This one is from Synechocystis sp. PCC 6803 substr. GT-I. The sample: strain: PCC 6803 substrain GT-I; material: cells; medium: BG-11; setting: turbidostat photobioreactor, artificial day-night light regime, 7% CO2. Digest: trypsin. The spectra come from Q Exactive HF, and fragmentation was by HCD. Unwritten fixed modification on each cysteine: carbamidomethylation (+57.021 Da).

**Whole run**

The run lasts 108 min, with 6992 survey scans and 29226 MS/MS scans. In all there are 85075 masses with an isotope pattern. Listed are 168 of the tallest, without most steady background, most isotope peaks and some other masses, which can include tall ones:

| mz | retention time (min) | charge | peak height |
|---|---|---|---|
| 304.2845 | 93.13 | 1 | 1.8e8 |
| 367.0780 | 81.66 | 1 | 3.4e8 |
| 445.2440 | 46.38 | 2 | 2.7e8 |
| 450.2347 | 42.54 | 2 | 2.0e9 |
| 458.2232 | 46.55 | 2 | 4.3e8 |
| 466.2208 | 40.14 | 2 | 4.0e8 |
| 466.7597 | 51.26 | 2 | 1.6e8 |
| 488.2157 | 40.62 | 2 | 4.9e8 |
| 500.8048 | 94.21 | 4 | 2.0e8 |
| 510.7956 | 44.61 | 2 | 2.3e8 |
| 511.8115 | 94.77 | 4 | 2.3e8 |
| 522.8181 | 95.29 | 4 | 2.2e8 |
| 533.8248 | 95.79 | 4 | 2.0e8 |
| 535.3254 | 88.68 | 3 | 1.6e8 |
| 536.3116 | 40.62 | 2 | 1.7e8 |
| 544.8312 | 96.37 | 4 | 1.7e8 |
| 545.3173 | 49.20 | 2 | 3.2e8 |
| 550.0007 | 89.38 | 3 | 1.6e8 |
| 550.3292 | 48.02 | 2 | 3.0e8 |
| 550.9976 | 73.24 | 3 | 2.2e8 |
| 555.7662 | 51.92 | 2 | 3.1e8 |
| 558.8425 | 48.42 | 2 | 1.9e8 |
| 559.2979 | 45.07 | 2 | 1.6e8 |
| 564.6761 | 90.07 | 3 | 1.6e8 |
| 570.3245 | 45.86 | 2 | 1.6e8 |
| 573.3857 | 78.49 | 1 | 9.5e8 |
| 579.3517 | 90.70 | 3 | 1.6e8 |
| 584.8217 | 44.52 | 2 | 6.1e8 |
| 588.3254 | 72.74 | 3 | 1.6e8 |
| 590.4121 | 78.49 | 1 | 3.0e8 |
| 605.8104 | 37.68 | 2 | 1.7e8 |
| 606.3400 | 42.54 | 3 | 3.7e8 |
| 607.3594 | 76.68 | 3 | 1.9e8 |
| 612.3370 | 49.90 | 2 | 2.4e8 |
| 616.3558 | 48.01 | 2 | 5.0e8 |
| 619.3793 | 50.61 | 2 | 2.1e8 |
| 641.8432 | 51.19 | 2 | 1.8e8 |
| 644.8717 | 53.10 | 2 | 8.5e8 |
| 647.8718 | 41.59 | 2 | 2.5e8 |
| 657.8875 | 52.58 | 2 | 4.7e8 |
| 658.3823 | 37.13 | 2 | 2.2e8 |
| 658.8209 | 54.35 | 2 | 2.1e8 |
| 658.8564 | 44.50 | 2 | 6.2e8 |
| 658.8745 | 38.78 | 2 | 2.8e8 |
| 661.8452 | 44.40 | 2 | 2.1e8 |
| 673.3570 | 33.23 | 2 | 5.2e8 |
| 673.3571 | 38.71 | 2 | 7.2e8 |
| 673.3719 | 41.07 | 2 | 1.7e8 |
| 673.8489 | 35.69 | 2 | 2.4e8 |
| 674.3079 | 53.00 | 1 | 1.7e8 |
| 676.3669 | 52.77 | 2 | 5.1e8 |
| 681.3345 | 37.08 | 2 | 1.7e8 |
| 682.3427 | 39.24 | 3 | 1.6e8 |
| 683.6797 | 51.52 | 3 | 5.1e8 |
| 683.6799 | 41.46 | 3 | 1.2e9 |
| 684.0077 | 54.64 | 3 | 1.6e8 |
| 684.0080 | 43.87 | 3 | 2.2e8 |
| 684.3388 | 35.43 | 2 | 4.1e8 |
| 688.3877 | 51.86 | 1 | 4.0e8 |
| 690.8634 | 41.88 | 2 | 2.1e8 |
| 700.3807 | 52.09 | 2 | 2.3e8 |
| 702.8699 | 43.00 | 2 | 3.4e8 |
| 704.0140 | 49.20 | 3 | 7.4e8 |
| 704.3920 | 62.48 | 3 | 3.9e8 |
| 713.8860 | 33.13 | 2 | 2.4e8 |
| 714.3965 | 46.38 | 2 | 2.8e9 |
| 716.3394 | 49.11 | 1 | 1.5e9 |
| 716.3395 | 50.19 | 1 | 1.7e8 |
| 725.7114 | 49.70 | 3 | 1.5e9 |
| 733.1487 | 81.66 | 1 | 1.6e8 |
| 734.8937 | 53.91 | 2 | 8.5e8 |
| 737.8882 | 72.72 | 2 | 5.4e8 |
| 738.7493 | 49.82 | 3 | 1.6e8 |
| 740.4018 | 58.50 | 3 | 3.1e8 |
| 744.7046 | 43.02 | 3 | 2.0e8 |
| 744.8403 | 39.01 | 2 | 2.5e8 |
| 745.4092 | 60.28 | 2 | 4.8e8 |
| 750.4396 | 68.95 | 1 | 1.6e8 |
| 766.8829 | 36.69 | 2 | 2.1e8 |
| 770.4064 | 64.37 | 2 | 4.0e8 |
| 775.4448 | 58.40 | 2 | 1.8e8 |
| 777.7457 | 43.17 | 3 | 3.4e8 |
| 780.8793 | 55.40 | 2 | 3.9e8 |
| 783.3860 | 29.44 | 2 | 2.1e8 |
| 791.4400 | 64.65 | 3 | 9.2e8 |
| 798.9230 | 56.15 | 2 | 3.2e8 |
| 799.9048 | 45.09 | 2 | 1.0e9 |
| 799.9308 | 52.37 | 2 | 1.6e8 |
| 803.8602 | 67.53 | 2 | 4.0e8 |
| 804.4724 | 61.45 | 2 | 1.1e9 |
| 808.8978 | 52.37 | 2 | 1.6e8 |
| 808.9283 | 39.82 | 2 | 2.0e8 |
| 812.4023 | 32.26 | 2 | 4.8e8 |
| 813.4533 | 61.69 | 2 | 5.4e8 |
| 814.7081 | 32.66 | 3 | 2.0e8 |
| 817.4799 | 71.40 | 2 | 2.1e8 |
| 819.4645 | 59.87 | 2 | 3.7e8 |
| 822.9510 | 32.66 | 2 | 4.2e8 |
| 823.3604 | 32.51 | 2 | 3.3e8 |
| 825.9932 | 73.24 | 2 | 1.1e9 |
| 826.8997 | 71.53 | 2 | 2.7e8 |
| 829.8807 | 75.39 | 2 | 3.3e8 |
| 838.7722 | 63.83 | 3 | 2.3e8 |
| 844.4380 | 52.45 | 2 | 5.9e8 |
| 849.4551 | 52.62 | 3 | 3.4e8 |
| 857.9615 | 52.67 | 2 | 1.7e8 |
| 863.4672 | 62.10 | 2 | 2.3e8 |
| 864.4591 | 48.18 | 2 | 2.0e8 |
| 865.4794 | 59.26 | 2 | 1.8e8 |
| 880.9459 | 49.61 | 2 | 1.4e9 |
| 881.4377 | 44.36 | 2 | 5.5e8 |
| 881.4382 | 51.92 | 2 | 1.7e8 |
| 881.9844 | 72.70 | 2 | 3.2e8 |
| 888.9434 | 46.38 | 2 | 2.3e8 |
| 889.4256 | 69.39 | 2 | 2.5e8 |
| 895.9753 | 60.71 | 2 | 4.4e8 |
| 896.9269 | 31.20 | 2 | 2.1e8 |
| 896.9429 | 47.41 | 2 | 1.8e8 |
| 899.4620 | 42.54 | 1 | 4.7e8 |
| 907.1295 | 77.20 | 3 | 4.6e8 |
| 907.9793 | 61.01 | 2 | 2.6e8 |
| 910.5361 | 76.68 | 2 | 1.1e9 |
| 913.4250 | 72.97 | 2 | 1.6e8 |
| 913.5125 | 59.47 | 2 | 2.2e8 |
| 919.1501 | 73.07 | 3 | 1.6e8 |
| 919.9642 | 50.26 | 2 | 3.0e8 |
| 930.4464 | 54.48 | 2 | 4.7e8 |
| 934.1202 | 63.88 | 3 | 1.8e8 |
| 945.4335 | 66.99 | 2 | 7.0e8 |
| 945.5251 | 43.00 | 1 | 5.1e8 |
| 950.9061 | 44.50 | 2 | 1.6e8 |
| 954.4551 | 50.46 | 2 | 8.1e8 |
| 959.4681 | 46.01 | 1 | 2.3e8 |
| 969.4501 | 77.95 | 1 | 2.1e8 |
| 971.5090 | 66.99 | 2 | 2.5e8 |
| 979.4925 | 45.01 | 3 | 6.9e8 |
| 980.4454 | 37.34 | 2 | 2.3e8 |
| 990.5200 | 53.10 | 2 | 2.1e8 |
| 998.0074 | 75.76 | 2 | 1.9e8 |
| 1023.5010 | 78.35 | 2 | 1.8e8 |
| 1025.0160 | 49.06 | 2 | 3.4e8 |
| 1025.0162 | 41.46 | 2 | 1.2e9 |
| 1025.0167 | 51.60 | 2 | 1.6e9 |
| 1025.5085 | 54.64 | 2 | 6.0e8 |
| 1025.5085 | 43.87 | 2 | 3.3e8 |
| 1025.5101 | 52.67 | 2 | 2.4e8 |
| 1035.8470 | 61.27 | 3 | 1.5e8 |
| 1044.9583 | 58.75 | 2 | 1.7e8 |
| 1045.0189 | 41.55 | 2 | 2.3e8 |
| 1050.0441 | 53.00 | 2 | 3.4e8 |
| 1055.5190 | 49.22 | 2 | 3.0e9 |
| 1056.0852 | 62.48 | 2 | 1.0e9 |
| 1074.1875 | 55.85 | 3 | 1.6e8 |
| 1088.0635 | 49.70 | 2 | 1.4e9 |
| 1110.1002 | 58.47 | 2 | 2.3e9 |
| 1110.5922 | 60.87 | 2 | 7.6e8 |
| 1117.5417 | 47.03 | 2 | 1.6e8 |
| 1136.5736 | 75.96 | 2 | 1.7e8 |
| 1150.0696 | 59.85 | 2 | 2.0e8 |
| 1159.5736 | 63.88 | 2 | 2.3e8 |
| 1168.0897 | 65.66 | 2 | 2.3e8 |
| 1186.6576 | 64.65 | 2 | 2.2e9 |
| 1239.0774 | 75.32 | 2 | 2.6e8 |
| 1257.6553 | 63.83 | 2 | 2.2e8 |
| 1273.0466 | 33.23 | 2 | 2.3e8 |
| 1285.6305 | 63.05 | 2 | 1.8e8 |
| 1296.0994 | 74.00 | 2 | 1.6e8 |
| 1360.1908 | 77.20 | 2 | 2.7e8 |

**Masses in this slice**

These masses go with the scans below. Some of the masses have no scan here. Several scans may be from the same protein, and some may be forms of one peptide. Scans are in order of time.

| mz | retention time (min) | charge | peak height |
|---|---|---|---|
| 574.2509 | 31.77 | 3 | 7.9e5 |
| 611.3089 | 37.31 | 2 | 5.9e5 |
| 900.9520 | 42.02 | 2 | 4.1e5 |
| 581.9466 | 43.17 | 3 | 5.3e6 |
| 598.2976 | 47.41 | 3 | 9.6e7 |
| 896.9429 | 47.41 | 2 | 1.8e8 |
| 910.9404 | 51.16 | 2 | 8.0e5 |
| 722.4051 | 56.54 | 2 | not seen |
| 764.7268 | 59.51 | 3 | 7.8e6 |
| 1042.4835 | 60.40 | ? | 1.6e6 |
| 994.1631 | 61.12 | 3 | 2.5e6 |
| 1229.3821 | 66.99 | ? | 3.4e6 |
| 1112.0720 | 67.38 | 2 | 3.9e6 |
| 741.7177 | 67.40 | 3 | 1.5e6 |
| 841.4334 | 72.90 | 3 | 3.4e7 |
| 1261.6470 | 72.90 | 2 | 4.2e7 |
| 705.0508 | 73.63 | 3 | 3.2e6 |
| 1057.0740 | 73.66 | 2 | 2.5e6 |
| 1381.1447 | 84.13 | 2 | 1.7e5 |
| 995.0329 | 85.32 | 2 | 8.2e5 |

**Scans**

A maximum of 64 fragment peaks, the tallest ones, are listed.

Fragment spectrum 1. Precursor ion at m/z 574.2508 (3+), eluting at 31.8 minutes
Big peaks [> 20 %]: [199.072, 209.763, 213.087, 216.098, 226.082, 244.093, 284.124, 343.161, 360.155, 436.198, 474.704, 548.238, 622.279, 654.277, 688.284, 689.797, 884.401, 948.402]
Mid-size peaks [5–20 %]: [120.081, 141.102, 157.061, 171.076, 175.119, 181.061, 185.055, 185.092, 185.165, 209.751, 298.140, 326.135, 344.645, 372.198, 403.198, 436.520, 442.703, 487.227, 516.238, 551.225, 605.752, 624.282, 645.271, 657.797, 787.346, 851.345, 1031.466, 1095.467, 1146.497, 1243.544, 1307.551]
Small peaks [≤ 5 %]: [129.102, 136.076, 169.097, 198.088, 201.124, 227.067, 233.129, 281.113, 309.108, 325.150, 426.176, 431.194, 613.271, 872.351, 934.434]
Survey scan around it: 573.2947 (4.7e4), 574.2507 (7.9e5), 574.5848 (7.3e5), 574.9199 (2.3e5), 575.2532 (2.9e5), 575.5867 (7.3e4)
Annotated peaks:
175.119: y1 +R
436.198: y4 +GGM[+15.9949]
551.225: y5 +D
688.284: y6 +H
344.645: y6^2+
851.345: y7 +Y
426.176: y7^2+
948.402: y8 +P
474.704: y8^2+
1095.467: y9 +F
548.238: y9^2+
605.752: y10^2+ +D
1307.551: y11 +P
654.277: y11^2+
689.797: y12^2+ +A
244.093: b2 +NE
343.161: b3 +V
372.198: y4-CH4SO
487.227: y5-CH4SO
624.282: y6-CH4SO
787.346: y7-CH4SO
884.401: y8-CH4SO
442.703: y8-CH4SO^2+
1031.466: y9-CH4SO
516.238: y9-CH4SO^2+
1146.497: y10-CH4SO
1243.544: y11-CH4SO
622.279: y11-CH4SO^2+
645.271: y11-H2O^2+
657.797: y12-CH4SO^2+
226.082: b2-H2O
227.067: b2-NH3
325.150: b3-H2O
326.135: b3-NH3
216.098: a2
141.102: int. AP-CO
169.097: int. AP
185.092: int. PD-CO
213.087: int. PD
284.124: int. APD
360.155: int. PDF
431.194: int. APDF
120.081: imm. F
136.076: imm. Y
ID: NEVAPDFPYHDGGM[+15.9949]R (99%)

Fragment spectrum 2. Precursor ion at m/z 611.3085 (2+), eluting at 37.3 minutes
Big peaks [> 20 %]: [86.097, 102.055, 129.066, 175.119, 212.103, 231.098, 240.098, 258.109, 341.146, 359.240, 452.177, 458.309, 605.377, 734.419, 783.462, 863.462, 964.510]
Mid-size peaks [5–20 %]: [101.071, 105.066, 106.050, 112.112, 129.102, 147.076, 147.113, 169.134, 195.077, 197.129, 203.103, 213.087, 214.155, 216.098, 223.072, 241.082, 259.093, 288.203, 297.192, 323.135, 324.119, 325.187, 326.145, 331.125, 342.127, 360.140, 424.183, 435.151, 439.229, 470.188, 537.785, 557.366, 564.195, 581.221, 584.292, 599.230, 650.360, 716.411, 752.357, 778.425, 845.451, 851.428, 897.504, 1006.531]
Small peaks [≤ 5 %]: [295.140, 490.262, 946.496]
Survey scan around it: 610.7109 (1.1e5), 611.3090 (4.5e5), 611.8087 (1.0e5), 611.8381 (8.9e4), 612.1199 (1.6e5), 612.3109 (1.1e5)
Annotated peaks:
175.119: y1 +R
288.203: y2 +I
359.240: y3 +A
458.309: y4 +V
605.377: y5 +F
734.419: y6 +E
863.462: y7 +E
964.510: y8 +T
258.109: b2 +EQ
716.411: y6-H2O
845.451: y7-H2O
946.496: y8-H2O
537.785: y9-H2O^2+
240.098: b2-H2O
241.082: b2-NH3
341.146: b3-H2O
342.127: b3-NH3
470.188: b4-H2O
599.230: b5-H2O
102.055: a1
203.103: int. TE-CO
213.087: int. TE-H2O
231.098: int. TE
259.093: int. EE
360.140: int. TEE
86.097: imm. L/I
101.071: imm. Q
ID: EQTEEFVAIR (99%)

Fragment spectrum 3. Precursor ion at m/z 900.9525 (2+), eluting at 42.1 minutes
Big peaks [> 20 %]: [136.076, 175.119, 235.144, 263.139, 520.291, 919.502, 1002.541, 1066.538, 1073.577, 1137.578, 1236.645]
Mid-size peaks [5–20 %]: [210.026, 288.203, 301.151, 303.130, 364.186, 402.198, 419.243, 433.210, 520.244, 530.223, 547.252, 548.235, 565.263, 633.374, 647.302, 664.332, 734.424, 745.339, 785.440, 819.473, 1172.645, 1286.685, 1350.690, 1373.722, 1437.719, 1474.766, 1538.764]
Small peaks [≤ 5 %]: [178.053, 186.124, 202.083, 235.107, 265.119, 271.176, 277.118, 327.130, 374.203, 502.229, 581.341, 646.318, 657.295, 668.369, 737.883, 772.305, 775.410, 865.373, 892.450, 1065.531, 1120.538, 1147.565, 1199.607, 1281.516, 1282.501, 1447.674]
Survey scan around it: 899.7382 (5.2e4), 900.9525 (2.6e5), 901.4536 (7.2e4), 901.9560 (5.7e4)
Annotated peaks:
175.119: y1 +R
288.203: y2 +L
419.243: y3 +M
520.291: y4 +T
633.374: y5 +L
734.424: y6 +T
919.502: y8 +GQ
1066.538: y9 +M[+15.9949]
1137.578: y10 +A
1236.645: y11 +V
1350.690: y12 +N
1437.719: y13 +S
1538.764: y14 +T
263.139: b2 +VY
364.186: b3 +T
565.263: b5 +SN
664.332: b6 +V
271.176: y2-NH3
1002.541: y9-CH4SO
1073.577: y10-CH4SO
1172.645: y11-CH4SO
1286.685: y12-CH4SO
1373.722: y13-CH4SO
1474.766: y14-CH4SO
433.210: b4-H2O
547.252: b5-H2O
548.235: b5-NH3
646.318: b6-H2O
647.302: b6-NH3
865.373: b8-NH3
235.144: a2
202.083: int. SN
265.119: int. YT
301.151: int. SNV
303.130: int. TSN
402.198: int. TSNV
136.076: imm. Y
ID: VYTSNVAM[+15.9949]GQTLTMLR (99%)

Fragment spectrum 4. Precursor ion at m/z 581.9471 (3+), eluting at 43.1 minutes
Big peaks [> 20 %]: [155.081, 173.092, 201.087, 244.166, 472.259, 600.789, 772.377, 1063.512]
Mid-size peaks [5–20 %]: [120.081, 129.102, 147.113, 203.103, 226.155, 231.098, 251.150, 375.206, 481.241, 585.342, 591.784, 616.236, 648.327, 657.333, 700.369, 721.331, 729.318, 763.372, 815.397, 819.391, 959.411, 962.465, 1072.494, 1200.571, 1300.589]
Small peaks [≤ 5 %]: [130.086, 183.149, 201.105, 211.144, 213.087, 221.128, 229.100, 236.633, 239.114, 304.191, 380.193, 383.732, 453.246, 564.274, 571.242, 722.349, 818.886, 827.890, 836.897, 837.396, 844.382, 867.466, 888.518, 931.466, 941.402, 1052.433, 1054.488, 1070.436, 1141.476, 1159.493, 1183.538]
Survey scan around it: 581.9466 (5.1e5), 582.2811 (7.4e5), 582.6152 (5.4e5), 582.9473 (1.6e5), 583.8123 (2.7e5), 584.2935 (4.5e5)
Annotated peaks:
147.113: y1 +K
244.166: y2 +P
375.206: y3 +M
472.259: y4 +P
236.633: y4^2+
585.342: y5 +I
700.369: y6 +D
815.397: y7 +D
962.465: y8 +F
1063.512: y9 +T
1200.571: y10 +H
600.789: y10^2+
657.333: y11^2+ +I
772.377: y13^2+ +TE
836.897: y14^2+ +E
201.087: b2 +AE
1159.493: b10
129.102: y1-H2O
130.086: y1-NH3
226.155: y2-H2O
1183.538: y10-NH3
591.784: y10-H2O^2+
648.327: y11-H2O^2+
763.372: y13-H2O^2+
827.890: y14-H2O^2+
1141.476: b10-H2O
571.242: b10-H2O^2+
173.092: a2
183.149: int. IP-CO
201.105: int. PM-CO
203.103: int. ET-CO
211.144: int. IP
213.087: int. ET-H2O
229.100: int. PM
231.098: int. ET
239.114: int. HT
251.150: int. IH
380.193: int. EIH
481.241: int. TEIH
120.081: imm. F
837.396: y14^2+ isotope
ID: AETEIHTFDDIPMPK (99%)

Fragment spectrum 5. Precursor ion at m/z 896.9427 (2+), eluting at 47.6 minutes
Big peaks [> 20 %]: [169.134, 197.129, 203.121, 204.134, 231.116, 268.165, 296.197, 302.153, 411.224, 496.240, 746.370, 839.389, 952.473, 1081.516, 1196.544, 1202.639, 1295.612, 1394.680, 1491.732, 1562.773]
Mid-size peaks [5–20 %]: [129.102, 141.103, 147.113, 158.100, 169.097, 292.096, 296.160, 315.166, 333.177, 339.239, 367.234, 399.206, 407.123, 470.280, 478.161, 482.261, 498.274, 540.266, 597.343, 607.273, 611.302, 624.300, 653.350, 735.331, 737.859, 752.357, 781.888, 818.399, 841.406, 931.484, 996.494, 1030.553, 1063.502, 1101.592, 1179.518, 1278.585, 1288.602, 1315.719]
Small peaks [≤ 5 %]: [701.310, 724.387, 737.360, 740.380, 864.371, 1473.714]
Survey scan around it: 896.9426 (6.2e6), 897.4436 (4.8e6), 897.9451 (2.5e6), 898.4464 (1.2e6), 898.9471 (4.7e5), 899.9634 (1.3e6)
Annotated peaks:
147.113: y1 +K
204.134: y2 +G
333.177: y3 +E
496.240: y4 +Y
624.300: y5 +Q
752.357: y6 +Q
839.389: y7 +S
952.473: y8 +I
1081.516: y9 +E
1196.544: y10 +D
1295.612: y11 +V
1394.680: y12 +V
1491.732: y13 +P
746.370: y13^2+
1562.773: y14 +A
781.888: y14^2+
231.116: b2 +MV
302.153: b3 +A
399.206: b4 +P
498.274: b5 +V
597.343: b6 +V
841.406: b8 +DE
129.102: y1-H2O
315.166: y3-H2O
607.273: y5-NH3
735.331: y6-NH3
1063.502: y9-H2O
1179.518: y10-NH3
1278.585: y11-NH3
1473.714: y13-H2O
737.360: y13-H2O^2+
737.859: y13-NH3^2+
203.121: a2
470.280: a5
141.103: int. AP-CO
169.097: int. AP
169.134: int. PV-CO
197.129: int. PV
268.165: int. VAP
296.197: int. PVV
367.234: int. VAPV
411.224: int. PVVD
540.266: int. PVVDE
653.350: int. PVVDEI
ID: MVAPVVDEISQQYEGK (99%)

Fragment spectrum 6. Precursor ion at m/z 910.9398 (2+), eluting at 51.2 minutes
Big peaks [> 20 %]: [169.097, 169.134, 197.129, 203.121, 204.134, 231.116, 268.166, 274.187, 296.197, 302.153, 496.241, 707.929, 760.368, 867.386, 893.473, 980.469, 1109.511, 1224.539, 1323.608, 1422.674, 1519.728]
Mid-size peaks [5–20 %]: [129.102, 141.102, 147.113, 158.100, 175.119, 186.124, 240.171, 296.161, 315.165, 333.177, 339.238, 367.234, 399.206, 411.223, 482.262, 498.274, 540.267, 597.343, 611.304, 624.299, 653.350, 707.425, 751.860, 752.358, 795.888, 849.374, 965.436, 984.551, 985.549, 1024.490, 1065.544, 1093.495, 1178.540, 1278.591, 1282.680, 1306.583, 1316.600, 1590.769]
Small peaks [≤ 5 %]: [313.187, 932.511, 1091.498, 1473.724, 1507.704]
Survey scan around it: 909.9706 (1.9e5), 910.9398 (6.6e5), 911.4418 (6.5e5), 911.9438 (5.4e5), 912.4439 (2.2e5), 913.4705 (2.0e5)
Relative to scan 5, the neutral mass is about 27.99 Da heavier. The peaks in common include scan 5's b5, b6, y1, y2, y3, y4, y5 and y6. Shifted by that mass: that scan's y7 to 867.386, y8 to 980.469, y9 to 1109.511, y10 to 1224.539, y11 to 1323.608.
Annotated peaks:
147.113: y1 +K
204.134: y2 +G
333.177: y3 +E
496.241: y4 +Y
624.299: y5 +Q
752.358: y6 +Q
867.386: y7 +S[+27.9949]
980.469: y8 +I
1109.511: y9 +E
1224.539: y10 +D
1323.608: y11 +V
1422.674: y12 +V
1519.728: y13 +P
760.368: y13^2+
1590.769: y14 +A
795.888: y14^2+
231.116: b2 +MV
302.153: b3 +A
399.206: b4 +P
498.274: b5 +V
597.343: b6 +V
129.102: y1-H2O
186.124: y2-H2O
315.165: y3-H2O
849.374: y7-H2O
1091.498: y9-H2O
1306.583: y11-NH3
751.860: y13-NH3^2+
203.121: a2
141.102: int. AP-CO
169.097: int. AP
169.134: int. PV-CO
197.129: int. PV
268.166: int. VAP
296.197: int. PVV
367.234: int. VAPV
411.223: int. PVVD
540.267: int. PVVDE
653.350: int. PVVDEI
ID: MVAPVVDEIS[+27.9949]QQYEGK (90%)

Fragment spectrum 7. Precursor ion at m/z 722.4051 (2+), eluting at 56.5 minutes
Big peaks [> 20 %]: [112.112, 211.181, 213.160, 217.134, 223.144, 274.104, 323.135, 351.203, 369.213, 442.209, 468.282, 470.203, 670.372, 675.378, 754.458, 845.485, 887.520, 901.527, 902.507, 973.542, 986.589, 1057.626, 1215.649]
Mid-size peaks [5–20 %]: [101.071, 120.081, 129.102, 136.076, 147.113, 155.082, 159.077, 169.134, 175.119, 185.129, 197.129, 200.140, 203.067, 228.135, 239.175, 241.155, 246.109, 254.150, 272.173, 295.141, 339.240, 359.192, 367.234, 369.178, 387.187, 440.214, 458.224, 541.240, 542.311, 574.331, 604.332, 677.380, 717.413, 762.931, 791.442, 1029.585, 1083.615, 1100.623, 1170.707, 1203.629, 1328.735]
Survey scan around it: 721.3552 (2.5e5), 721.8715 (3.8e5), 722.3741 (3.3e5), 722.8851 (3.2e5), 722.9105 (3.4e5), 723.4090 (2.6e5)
Annotated peaks:
147.113: y1 +K
604.332: y5
717.413: y6 +I
887.520: y8 +GI
986.589: y9 +V
1057.626: y10 +A
1170.707: y11 +I
203.067: b2 +SN[+0.9840]
274.104: b3 +A
387.187: b4 +I
458.224: b5 +A
129.102: y1-H2O
670.372: y13-NH3^2+
369.178: b4-H2O
440.214: b5-H2O
246.109: a3
359.192: a4
228.135: int. AVG
ID: SN[+0.9840]AIAVGIITNLEK (98%)

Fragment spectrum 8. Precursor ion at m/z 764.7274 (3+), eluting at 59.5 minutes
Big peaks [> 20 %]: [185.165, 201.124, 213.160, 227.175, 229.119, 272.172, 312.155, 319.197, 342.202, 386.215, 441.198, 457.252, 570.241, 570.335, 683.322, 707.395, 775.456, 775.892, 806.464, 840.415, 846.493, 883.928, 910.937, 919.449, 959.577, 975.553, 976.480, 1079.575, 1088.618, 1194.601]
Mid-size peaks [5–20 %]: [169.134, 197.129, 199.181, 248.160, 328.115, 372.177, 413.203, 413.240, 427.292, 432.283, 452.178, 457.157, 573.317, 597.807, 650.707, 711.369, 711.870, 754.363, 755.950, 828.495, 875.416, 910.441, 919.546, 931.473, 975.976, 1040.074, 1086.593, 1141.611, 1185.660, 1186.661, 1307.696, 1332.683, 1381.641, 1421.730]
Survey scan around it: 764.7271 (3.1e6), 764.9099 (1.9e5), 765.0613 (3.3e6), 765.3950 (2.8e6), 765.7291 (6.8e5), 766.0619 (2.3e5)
Annotated peaks:
272.172: y2 +PR
386.215: y3 +N
457.252: y4 +A
570.335: y5 +L
707.395: y6 +H
806.464: y7 +V
919.546: y8 +I
1079.575: y9 +C
1194.601: y10 +D
597.807: y10^2+
1307.696: y11 +I
1421.730: y12 +N
711.369: y12^2+
775.892: y13^2+ +E
840.415: y14^2+ +E
883.928: y15^2+ +S
919.449: y16^2+ +A
229.119: b2 +LD
342.202: b3 +L
875.416: y15-NH3^2+
910.441: y16-H2O^2+
910.937: y16-NH3^2+
201.124: a2
185.165: int. IV-CO
199.181: int. LL-CO
213.160: int. IV
227.175: int. LL
413.240: int. DLLA
ID: LDLLASEENIDCIVHLANPR (99%)

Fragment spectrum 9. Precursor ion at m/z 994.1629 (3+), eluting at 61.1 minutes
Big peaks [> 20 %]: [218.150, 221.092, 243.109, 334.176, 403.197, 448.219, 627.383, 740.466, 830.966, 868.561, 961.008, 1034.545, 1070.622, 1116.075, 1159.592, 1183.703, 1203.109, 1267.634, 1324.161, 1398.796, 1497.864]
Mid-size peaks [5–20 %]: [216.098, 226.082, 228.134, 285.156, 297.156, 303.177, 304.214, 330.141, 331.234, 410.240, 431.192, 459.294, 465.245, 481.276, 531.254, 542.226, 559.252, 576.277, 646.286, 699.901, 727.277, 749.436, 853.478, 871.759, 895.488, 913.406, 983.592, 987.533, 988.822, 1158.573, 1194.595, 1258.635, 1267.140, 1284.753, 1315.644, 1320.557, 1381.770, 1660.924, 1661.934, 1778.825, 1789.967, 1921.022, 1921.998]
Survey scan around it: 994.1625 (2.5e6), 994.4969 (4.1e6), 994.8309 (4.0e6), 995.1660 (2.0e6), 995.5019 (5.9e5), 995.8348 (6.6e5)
Annotated peaks:
218.150: y2 +AK
331.234: y3 +I
459.294: y4 +Q
627.383: y6 +PA
740.466: y7 +L
868.561: y8 +K
983.592: y9 +D
1070.622: y10 +S
1183.703: y11 +I
1284.753: y12 +T
1398.796: y13 +N
699.901: y13^2+
1497.864: y14 +V
749.436: y14^2+
1660.924: y15 +Y
830.966: y15^2+
1789.967: y16 +E
895.488: y16^2+
1921.022: y17 +M
961.008: y17^2+
1034.545: y18^2+ +F
1116.075: y19^2+ +Y
1159.592: y20^2+ +S
1203.109: y21^2+ +S
1267.140: y22^2+ +Q
1324.161: y23^2+ +N
221.092: b2 +YG
334.176: b3 +I
448.219: b4 +N
576.277: b5 +Q
913.406: b8 +SSY
1320.557: b11 +FME
1381.770: y13-NH3
1194.595: y21-NH3^2+
1315.644: y23-NH3^2+
431.192: b4-NH3
559.252: b5-NH3
646.286: b6-NH3
216.098: int. QS
228.134: int. IN
243.109: int. NQ
285.156: int. GIN
297.156: int. PAQ
330.141: int. NQS
410.240: int. LPAQ
481.276: int. PAQIA
1267.634: y22^2+ isotope
1661.934: y15 isotope
ID: YGINQSSYFMEYVNTISDKLPAQIAK (99%)

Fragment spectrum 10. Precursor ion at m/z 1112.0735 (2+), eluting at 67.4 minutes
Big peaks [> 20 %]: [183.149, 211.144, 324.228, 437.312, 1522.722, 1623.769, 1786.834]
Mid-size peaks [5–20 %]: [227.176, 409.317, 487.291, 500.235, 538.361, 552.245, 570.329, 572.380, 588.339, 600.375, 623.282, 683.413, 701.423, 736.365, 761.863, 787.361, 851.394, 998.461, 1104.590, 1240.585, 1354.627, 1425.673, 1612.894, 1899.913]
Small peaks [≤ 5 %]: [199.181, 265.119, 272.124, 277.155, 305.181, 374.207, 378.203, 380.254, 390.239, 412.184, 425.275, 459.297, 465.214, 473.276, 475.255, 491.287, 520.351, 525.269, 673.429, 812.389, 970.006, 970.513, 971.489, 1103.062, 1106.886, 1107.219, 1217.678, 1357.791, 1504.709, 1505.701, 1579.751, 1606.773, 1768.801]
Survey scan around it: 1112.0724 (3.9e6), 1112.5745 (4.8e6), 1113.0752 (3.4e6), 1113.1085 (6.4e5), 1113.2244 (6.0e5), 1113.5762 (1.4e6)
Annotated peaks:
305.181: y3 +SAK
465.214: y4 +C
552.245: y5 +S
623.282: y6 +A
736.365: y7 +I
851.394: y8 +D
998.461: y9 +F
1240.585: y11 +EI
1354.627: y12 +N
1425.673: y13 +A
1522.722: y14 +P
761.863: y14^2+
1623.769: y15 +T
812.389: y15^2+
1786.834: y16 +Y
1899.913: y17 +I
211.144: b2 +PL
324.228: b3 +L
437.312: b4 +I
600.375: b5 +Y
701.423: b6 +T
1504.709: y14-H2O
1505.701: y14-NH3
683.413: b6-H2O
183.149: a2
409.317: a4
572.380: a5
673.429: a6
1103.062: precursor-H2O^2+
199.181: int. LL-CO
227.176: int. LL
265.119: int. YT
277.155: int. IY
378.203: int. IYT
390.239: int. LIY
412.184: int. PANE
475.255: int. IYTP
491.287: int. LIYT
525.269: int. PANEI
ID: PLLIYTPANEIFDIASCSAK (99%)

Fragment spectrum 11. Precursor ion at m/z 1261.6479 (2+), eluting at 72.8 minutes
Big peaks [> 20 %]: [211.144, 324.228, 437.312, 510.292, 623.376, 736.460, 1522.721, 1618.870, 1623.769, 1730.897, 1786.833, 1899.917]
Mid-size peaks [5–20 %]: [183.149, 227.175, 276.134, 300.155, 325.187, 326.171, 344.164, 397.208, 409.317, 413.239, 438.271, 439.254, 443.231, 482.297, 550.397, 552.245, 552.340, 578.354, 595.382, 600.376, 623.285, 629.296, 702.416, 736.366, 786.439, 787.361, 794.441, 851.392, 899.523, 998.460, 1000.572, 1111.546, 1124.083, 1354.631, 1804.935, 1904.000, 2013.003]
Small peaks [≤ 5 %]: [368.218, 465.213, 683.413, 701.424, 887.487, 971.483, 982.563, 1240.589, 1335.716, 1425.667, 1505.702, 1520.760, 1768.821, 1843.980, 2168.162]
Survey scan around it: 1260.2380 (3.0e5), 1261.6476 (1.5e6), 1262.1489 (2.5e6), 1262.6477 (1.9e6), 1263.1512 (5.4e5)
Relative to scan 10, the neutral mass is about 299.15 Da heavier. Recurring here: that scan's y9, y11, y12, y13, y14, y15, y16 and y17. Shifted by that mass: scan 10's b2 to 510.292 (b5 here), b3 to 623.376 (b6 here), b4 to 736.460 (b7 here), b5 to 899.523 (b8 here), b6 to 1000.572 (b9 here).
Annotated peaks:
465.213: y4
552.245: y5 +S
623.285: y6 +A
736.366: y7 +I
851.392: y8 +D
998.460: y9 +F
1111.546: y10 +I
1240.589: y11 +E
1354.631: y12 +N
1425.667: y13 +A
1522.721: y14 +P
1623.769: y15 +T
1786.833: y16 +Y
1899.917: y17 +I
2013.003: y18 +L
300.155: b3 +LAD
397.208: b4 +P
510.292: b5 +L
623.376: b6 +L
736.460: b7 +I
899.523: b8 +Y
1000.572: b9 +T
1505.702: y14-NH3
1768.821: y16-H2O
982.563: b9-H2O
482.297: a5
595.382: a6
183.149: int. PL-CO
211.144: int. PL
227.175: int. LL
324.228: int. PLL
326.171: int. DPL
437.312: int. PLLI
439.254: int. DPLL
600.376: int. PLLIY
701.424: int. PLLIYT
ID: LADPLLIYTPANEIFDIASCSAK (99%)

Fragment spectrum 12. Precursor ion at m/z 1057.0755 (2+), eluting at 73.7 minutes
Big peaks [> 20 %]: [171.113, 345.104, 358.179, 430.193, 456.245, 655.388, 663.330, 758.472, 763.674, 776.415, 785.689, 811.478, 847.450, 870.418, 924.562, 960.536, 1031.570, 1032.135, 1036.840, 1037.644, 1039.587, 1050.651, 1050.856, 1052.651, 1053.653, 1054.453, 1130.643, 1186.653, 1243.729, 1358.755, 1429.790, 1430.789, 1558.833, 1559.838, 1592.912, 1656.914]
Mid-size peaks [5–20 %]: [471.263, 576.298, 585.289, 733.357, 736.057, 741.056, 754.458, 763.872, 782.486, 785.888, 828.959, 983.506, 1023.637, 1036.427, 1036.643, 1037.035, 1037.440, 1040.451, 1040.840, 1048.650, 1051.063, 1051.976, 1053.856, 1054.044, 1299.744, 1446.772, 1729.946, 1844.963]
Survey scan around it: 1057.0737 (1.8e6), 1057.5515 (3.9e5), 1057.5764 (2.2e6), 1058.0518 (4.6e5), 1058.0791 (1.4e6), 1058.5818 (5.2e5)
Annotated peaks:
576.298: y5
663.330: y6 +S
776.415: y7 +L
847.450: y8 +A
960.536: y9 +L
1031.570: y10 +A
1130.643: y11 +V
1243.729: y12 +I
1358.755: y13 +D
1429.790: y14 +A
1558.833: y15 +E
171.113: b2 +AV
870.418: b9
983.506: b10 +I
430.193: int. SDVQ
1430.789: y14 isotope
1559.838: y15 isotope
ID: AVVDGLEADIVALALSSDVQK (99%)

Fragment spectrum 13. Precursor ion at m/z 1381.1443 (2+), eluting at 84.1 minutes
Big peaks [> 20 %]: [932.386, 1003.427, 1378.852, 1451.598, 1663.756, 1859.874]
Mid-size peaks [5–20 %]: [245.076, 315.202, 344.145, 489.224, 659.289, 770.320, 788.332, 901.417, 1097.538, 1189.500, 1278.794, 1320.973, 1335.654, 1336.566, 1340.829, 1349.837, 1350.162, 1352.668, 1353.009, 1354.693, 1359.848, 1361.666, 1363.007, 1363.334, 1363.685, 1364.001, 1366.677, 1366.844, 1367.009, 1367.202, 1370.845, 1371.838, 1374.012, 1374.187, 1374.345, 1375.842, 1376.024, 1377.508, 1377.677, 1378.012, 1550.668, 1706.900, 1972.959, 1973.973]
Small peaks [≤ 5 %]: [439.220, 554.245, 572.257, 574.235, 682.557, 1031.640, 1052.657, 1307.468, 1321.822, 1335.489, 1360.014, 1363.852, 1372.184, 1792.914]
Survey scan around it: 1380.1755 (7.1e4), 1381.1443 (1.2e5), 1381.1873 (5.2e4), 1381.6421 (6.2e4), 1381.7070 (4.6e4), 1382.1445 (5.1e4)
Annotated peaks:
489.224: y4
932.386: y7 +PWC
1003.427: y8 +A
1189.500: y9 +W
1336.566: y10 +F
1451.598: y11 +D
1550.668: y12 +V
1663.756: y13 +L
1859.874: y15 +PV
1972.959: y16 +L
245.076: b2 +ED
344.145: b3 +V
572.257: b5 +LD
659.289: b6 +S
788.332: b7 +E
901.417: b8 +L
1097.538: b10 +PV
439.220: b4-H2O
554.245: b5-H2O
770.320: b7-H2O
1973.973: y16 isotope
ID: EDVLDSELPVLVDFWAPWCGPCR selected as M+1 (99%)

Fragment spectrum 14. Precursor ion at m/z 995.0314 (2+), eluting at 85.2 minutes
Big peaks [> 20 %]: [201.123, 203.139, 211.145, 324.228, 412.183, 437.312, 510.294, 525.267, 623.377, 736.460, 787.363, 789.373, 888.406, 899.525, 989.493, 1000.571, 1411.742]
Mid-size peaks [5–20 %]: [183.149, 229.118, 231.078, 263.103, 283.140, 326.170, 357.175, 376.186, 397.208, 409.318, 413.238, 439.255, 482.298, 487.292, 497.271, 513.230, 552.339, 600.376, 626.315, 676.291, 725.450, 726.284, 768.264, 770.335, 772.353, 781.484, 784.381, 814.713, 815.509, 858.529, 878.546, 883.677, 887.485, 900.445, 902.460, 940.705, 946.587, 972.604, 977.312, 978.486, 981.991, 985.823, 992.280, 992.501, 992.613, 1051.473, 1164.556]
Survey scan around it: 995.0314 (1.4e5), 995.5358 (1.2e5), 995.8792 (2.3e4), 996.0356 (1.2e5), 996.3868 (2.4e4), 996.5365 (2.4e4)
Compared with scan 11, the neutral mass is about 533.23 Da lighter. The peaks in common include that scan's b4, b5, b6, b7, b8 and b9. Shifted by that mass: that scan's y7 to 203.139 (y2 here), y14 to 989.493 (y9 here).
Annotated peaks:
203.139: y2 +IA
989.493: y9
397.208: b4
510.294: b5 +L
623.377: b6 +L
736.460: b7 +I
899.525: b8 +Y
1000.571: b9 +T
1411.742: b13
482.298: a5
283.140: int. PAN
324.228: int. PLL
326.170: int. DPL
357.175: int. NEI
376.186: int. IFD
412.183: int. PANE
437.312: int. PLLI
439.255: int. DPLL
525.267: int. PANEI
600.376: int. PLLIY
ID: LADPLLIYTPANEIFDIA (90%)

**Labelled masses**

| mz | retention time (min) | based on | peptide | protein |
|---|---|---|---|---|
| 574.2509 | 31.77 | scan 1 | NEVAPDFPYHDGGM[+15.9949]R | Sll1785 protein (P73600) |
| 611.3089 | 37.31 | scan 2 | EQTEEFVAIR | Slr0586 protein (P74722) |
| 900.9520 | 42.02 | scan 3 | VYTSNVAM[+15.9949]GQTLTMLR | Slr1617 protein (P72895) |
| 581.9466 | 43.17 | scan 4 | AETEIHTFDDIPMPK | Sll1785 protein (P73600) |
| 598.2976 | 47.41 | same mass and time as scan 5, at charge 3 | MVAPVVDEISQQYEGK | trxA |
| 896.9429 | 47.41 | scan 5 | MVAPVVDEISQQYEGK | trxA |
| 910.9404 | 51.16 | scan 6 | MVAPVVDEIS[+27.9949]QQYEGK | trxA |
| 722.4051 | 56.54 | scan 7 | SN[+0.9840]AIAVGIITNLEK | Slr1617 protein (P72895) |
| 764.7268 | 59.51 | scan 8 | LDLLASEENIDCIVHLANPR | Slr1617 protein (P72895) |
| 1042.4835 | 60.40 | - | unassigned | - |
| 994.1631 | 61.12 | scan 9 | YGINQSSYFMEYVNTISDKLPAQIAK | Sll1785 protein (P73600) |
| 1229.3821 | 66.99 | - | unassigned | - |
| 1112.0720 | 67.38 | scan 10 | PLLIYTPANEIFDIASCSAK | Sll1785 protein (P73600) |
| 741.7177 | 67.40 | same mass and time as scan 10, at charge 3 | PLLIYTPANEIFDIASCSAK | Sll1785 protein (P73600) |
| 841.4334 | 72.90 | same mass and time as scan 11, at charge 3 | LADPLLIYTPANEIFDIASCSAK | Sll1785 protein (P73600) |
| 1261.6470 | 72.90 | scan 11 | LADPLLIYTPANEIFDIASCSAK | Sll1785 protein (P73600) |
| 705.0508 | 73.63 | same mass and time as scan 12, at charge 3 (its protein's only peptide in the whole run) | AVVDGLEADIVALALSSDVQK | sbpA (rests on one peptide) |
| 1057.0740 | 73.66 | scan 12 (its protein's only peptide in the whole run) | AVVDGLEADIVALALSSDVQK | sbpA (rests on one peptide) |
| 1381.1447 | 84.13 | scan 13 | EDVLDSELPVLVDFWAPWCGPCR selected as M+1 | trxA |
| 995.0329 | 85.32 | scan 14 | LADPLLIYTPANEIFDIA | Sll1785 protein (P73600) |

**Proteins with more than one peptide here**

- Scans 1, 4, 9, 10, 11 and 14: 6 peptides of Sll1785 protein (sll1785, P73600). These scans cover residues 31-68, 168-182 and 216-241 of its 268 residues.
- Scans 3, 7 and 8: 3 peptides of Slr1617 protein (slr1617, P72895). These scans cover residues 71-84 and 171-206 of its 411 residues.
- Scans 5, 6 and 13: 2 peptides of Thioredoxin (trxA, P52231). These scans cover residues 14-52 of its 107 residues.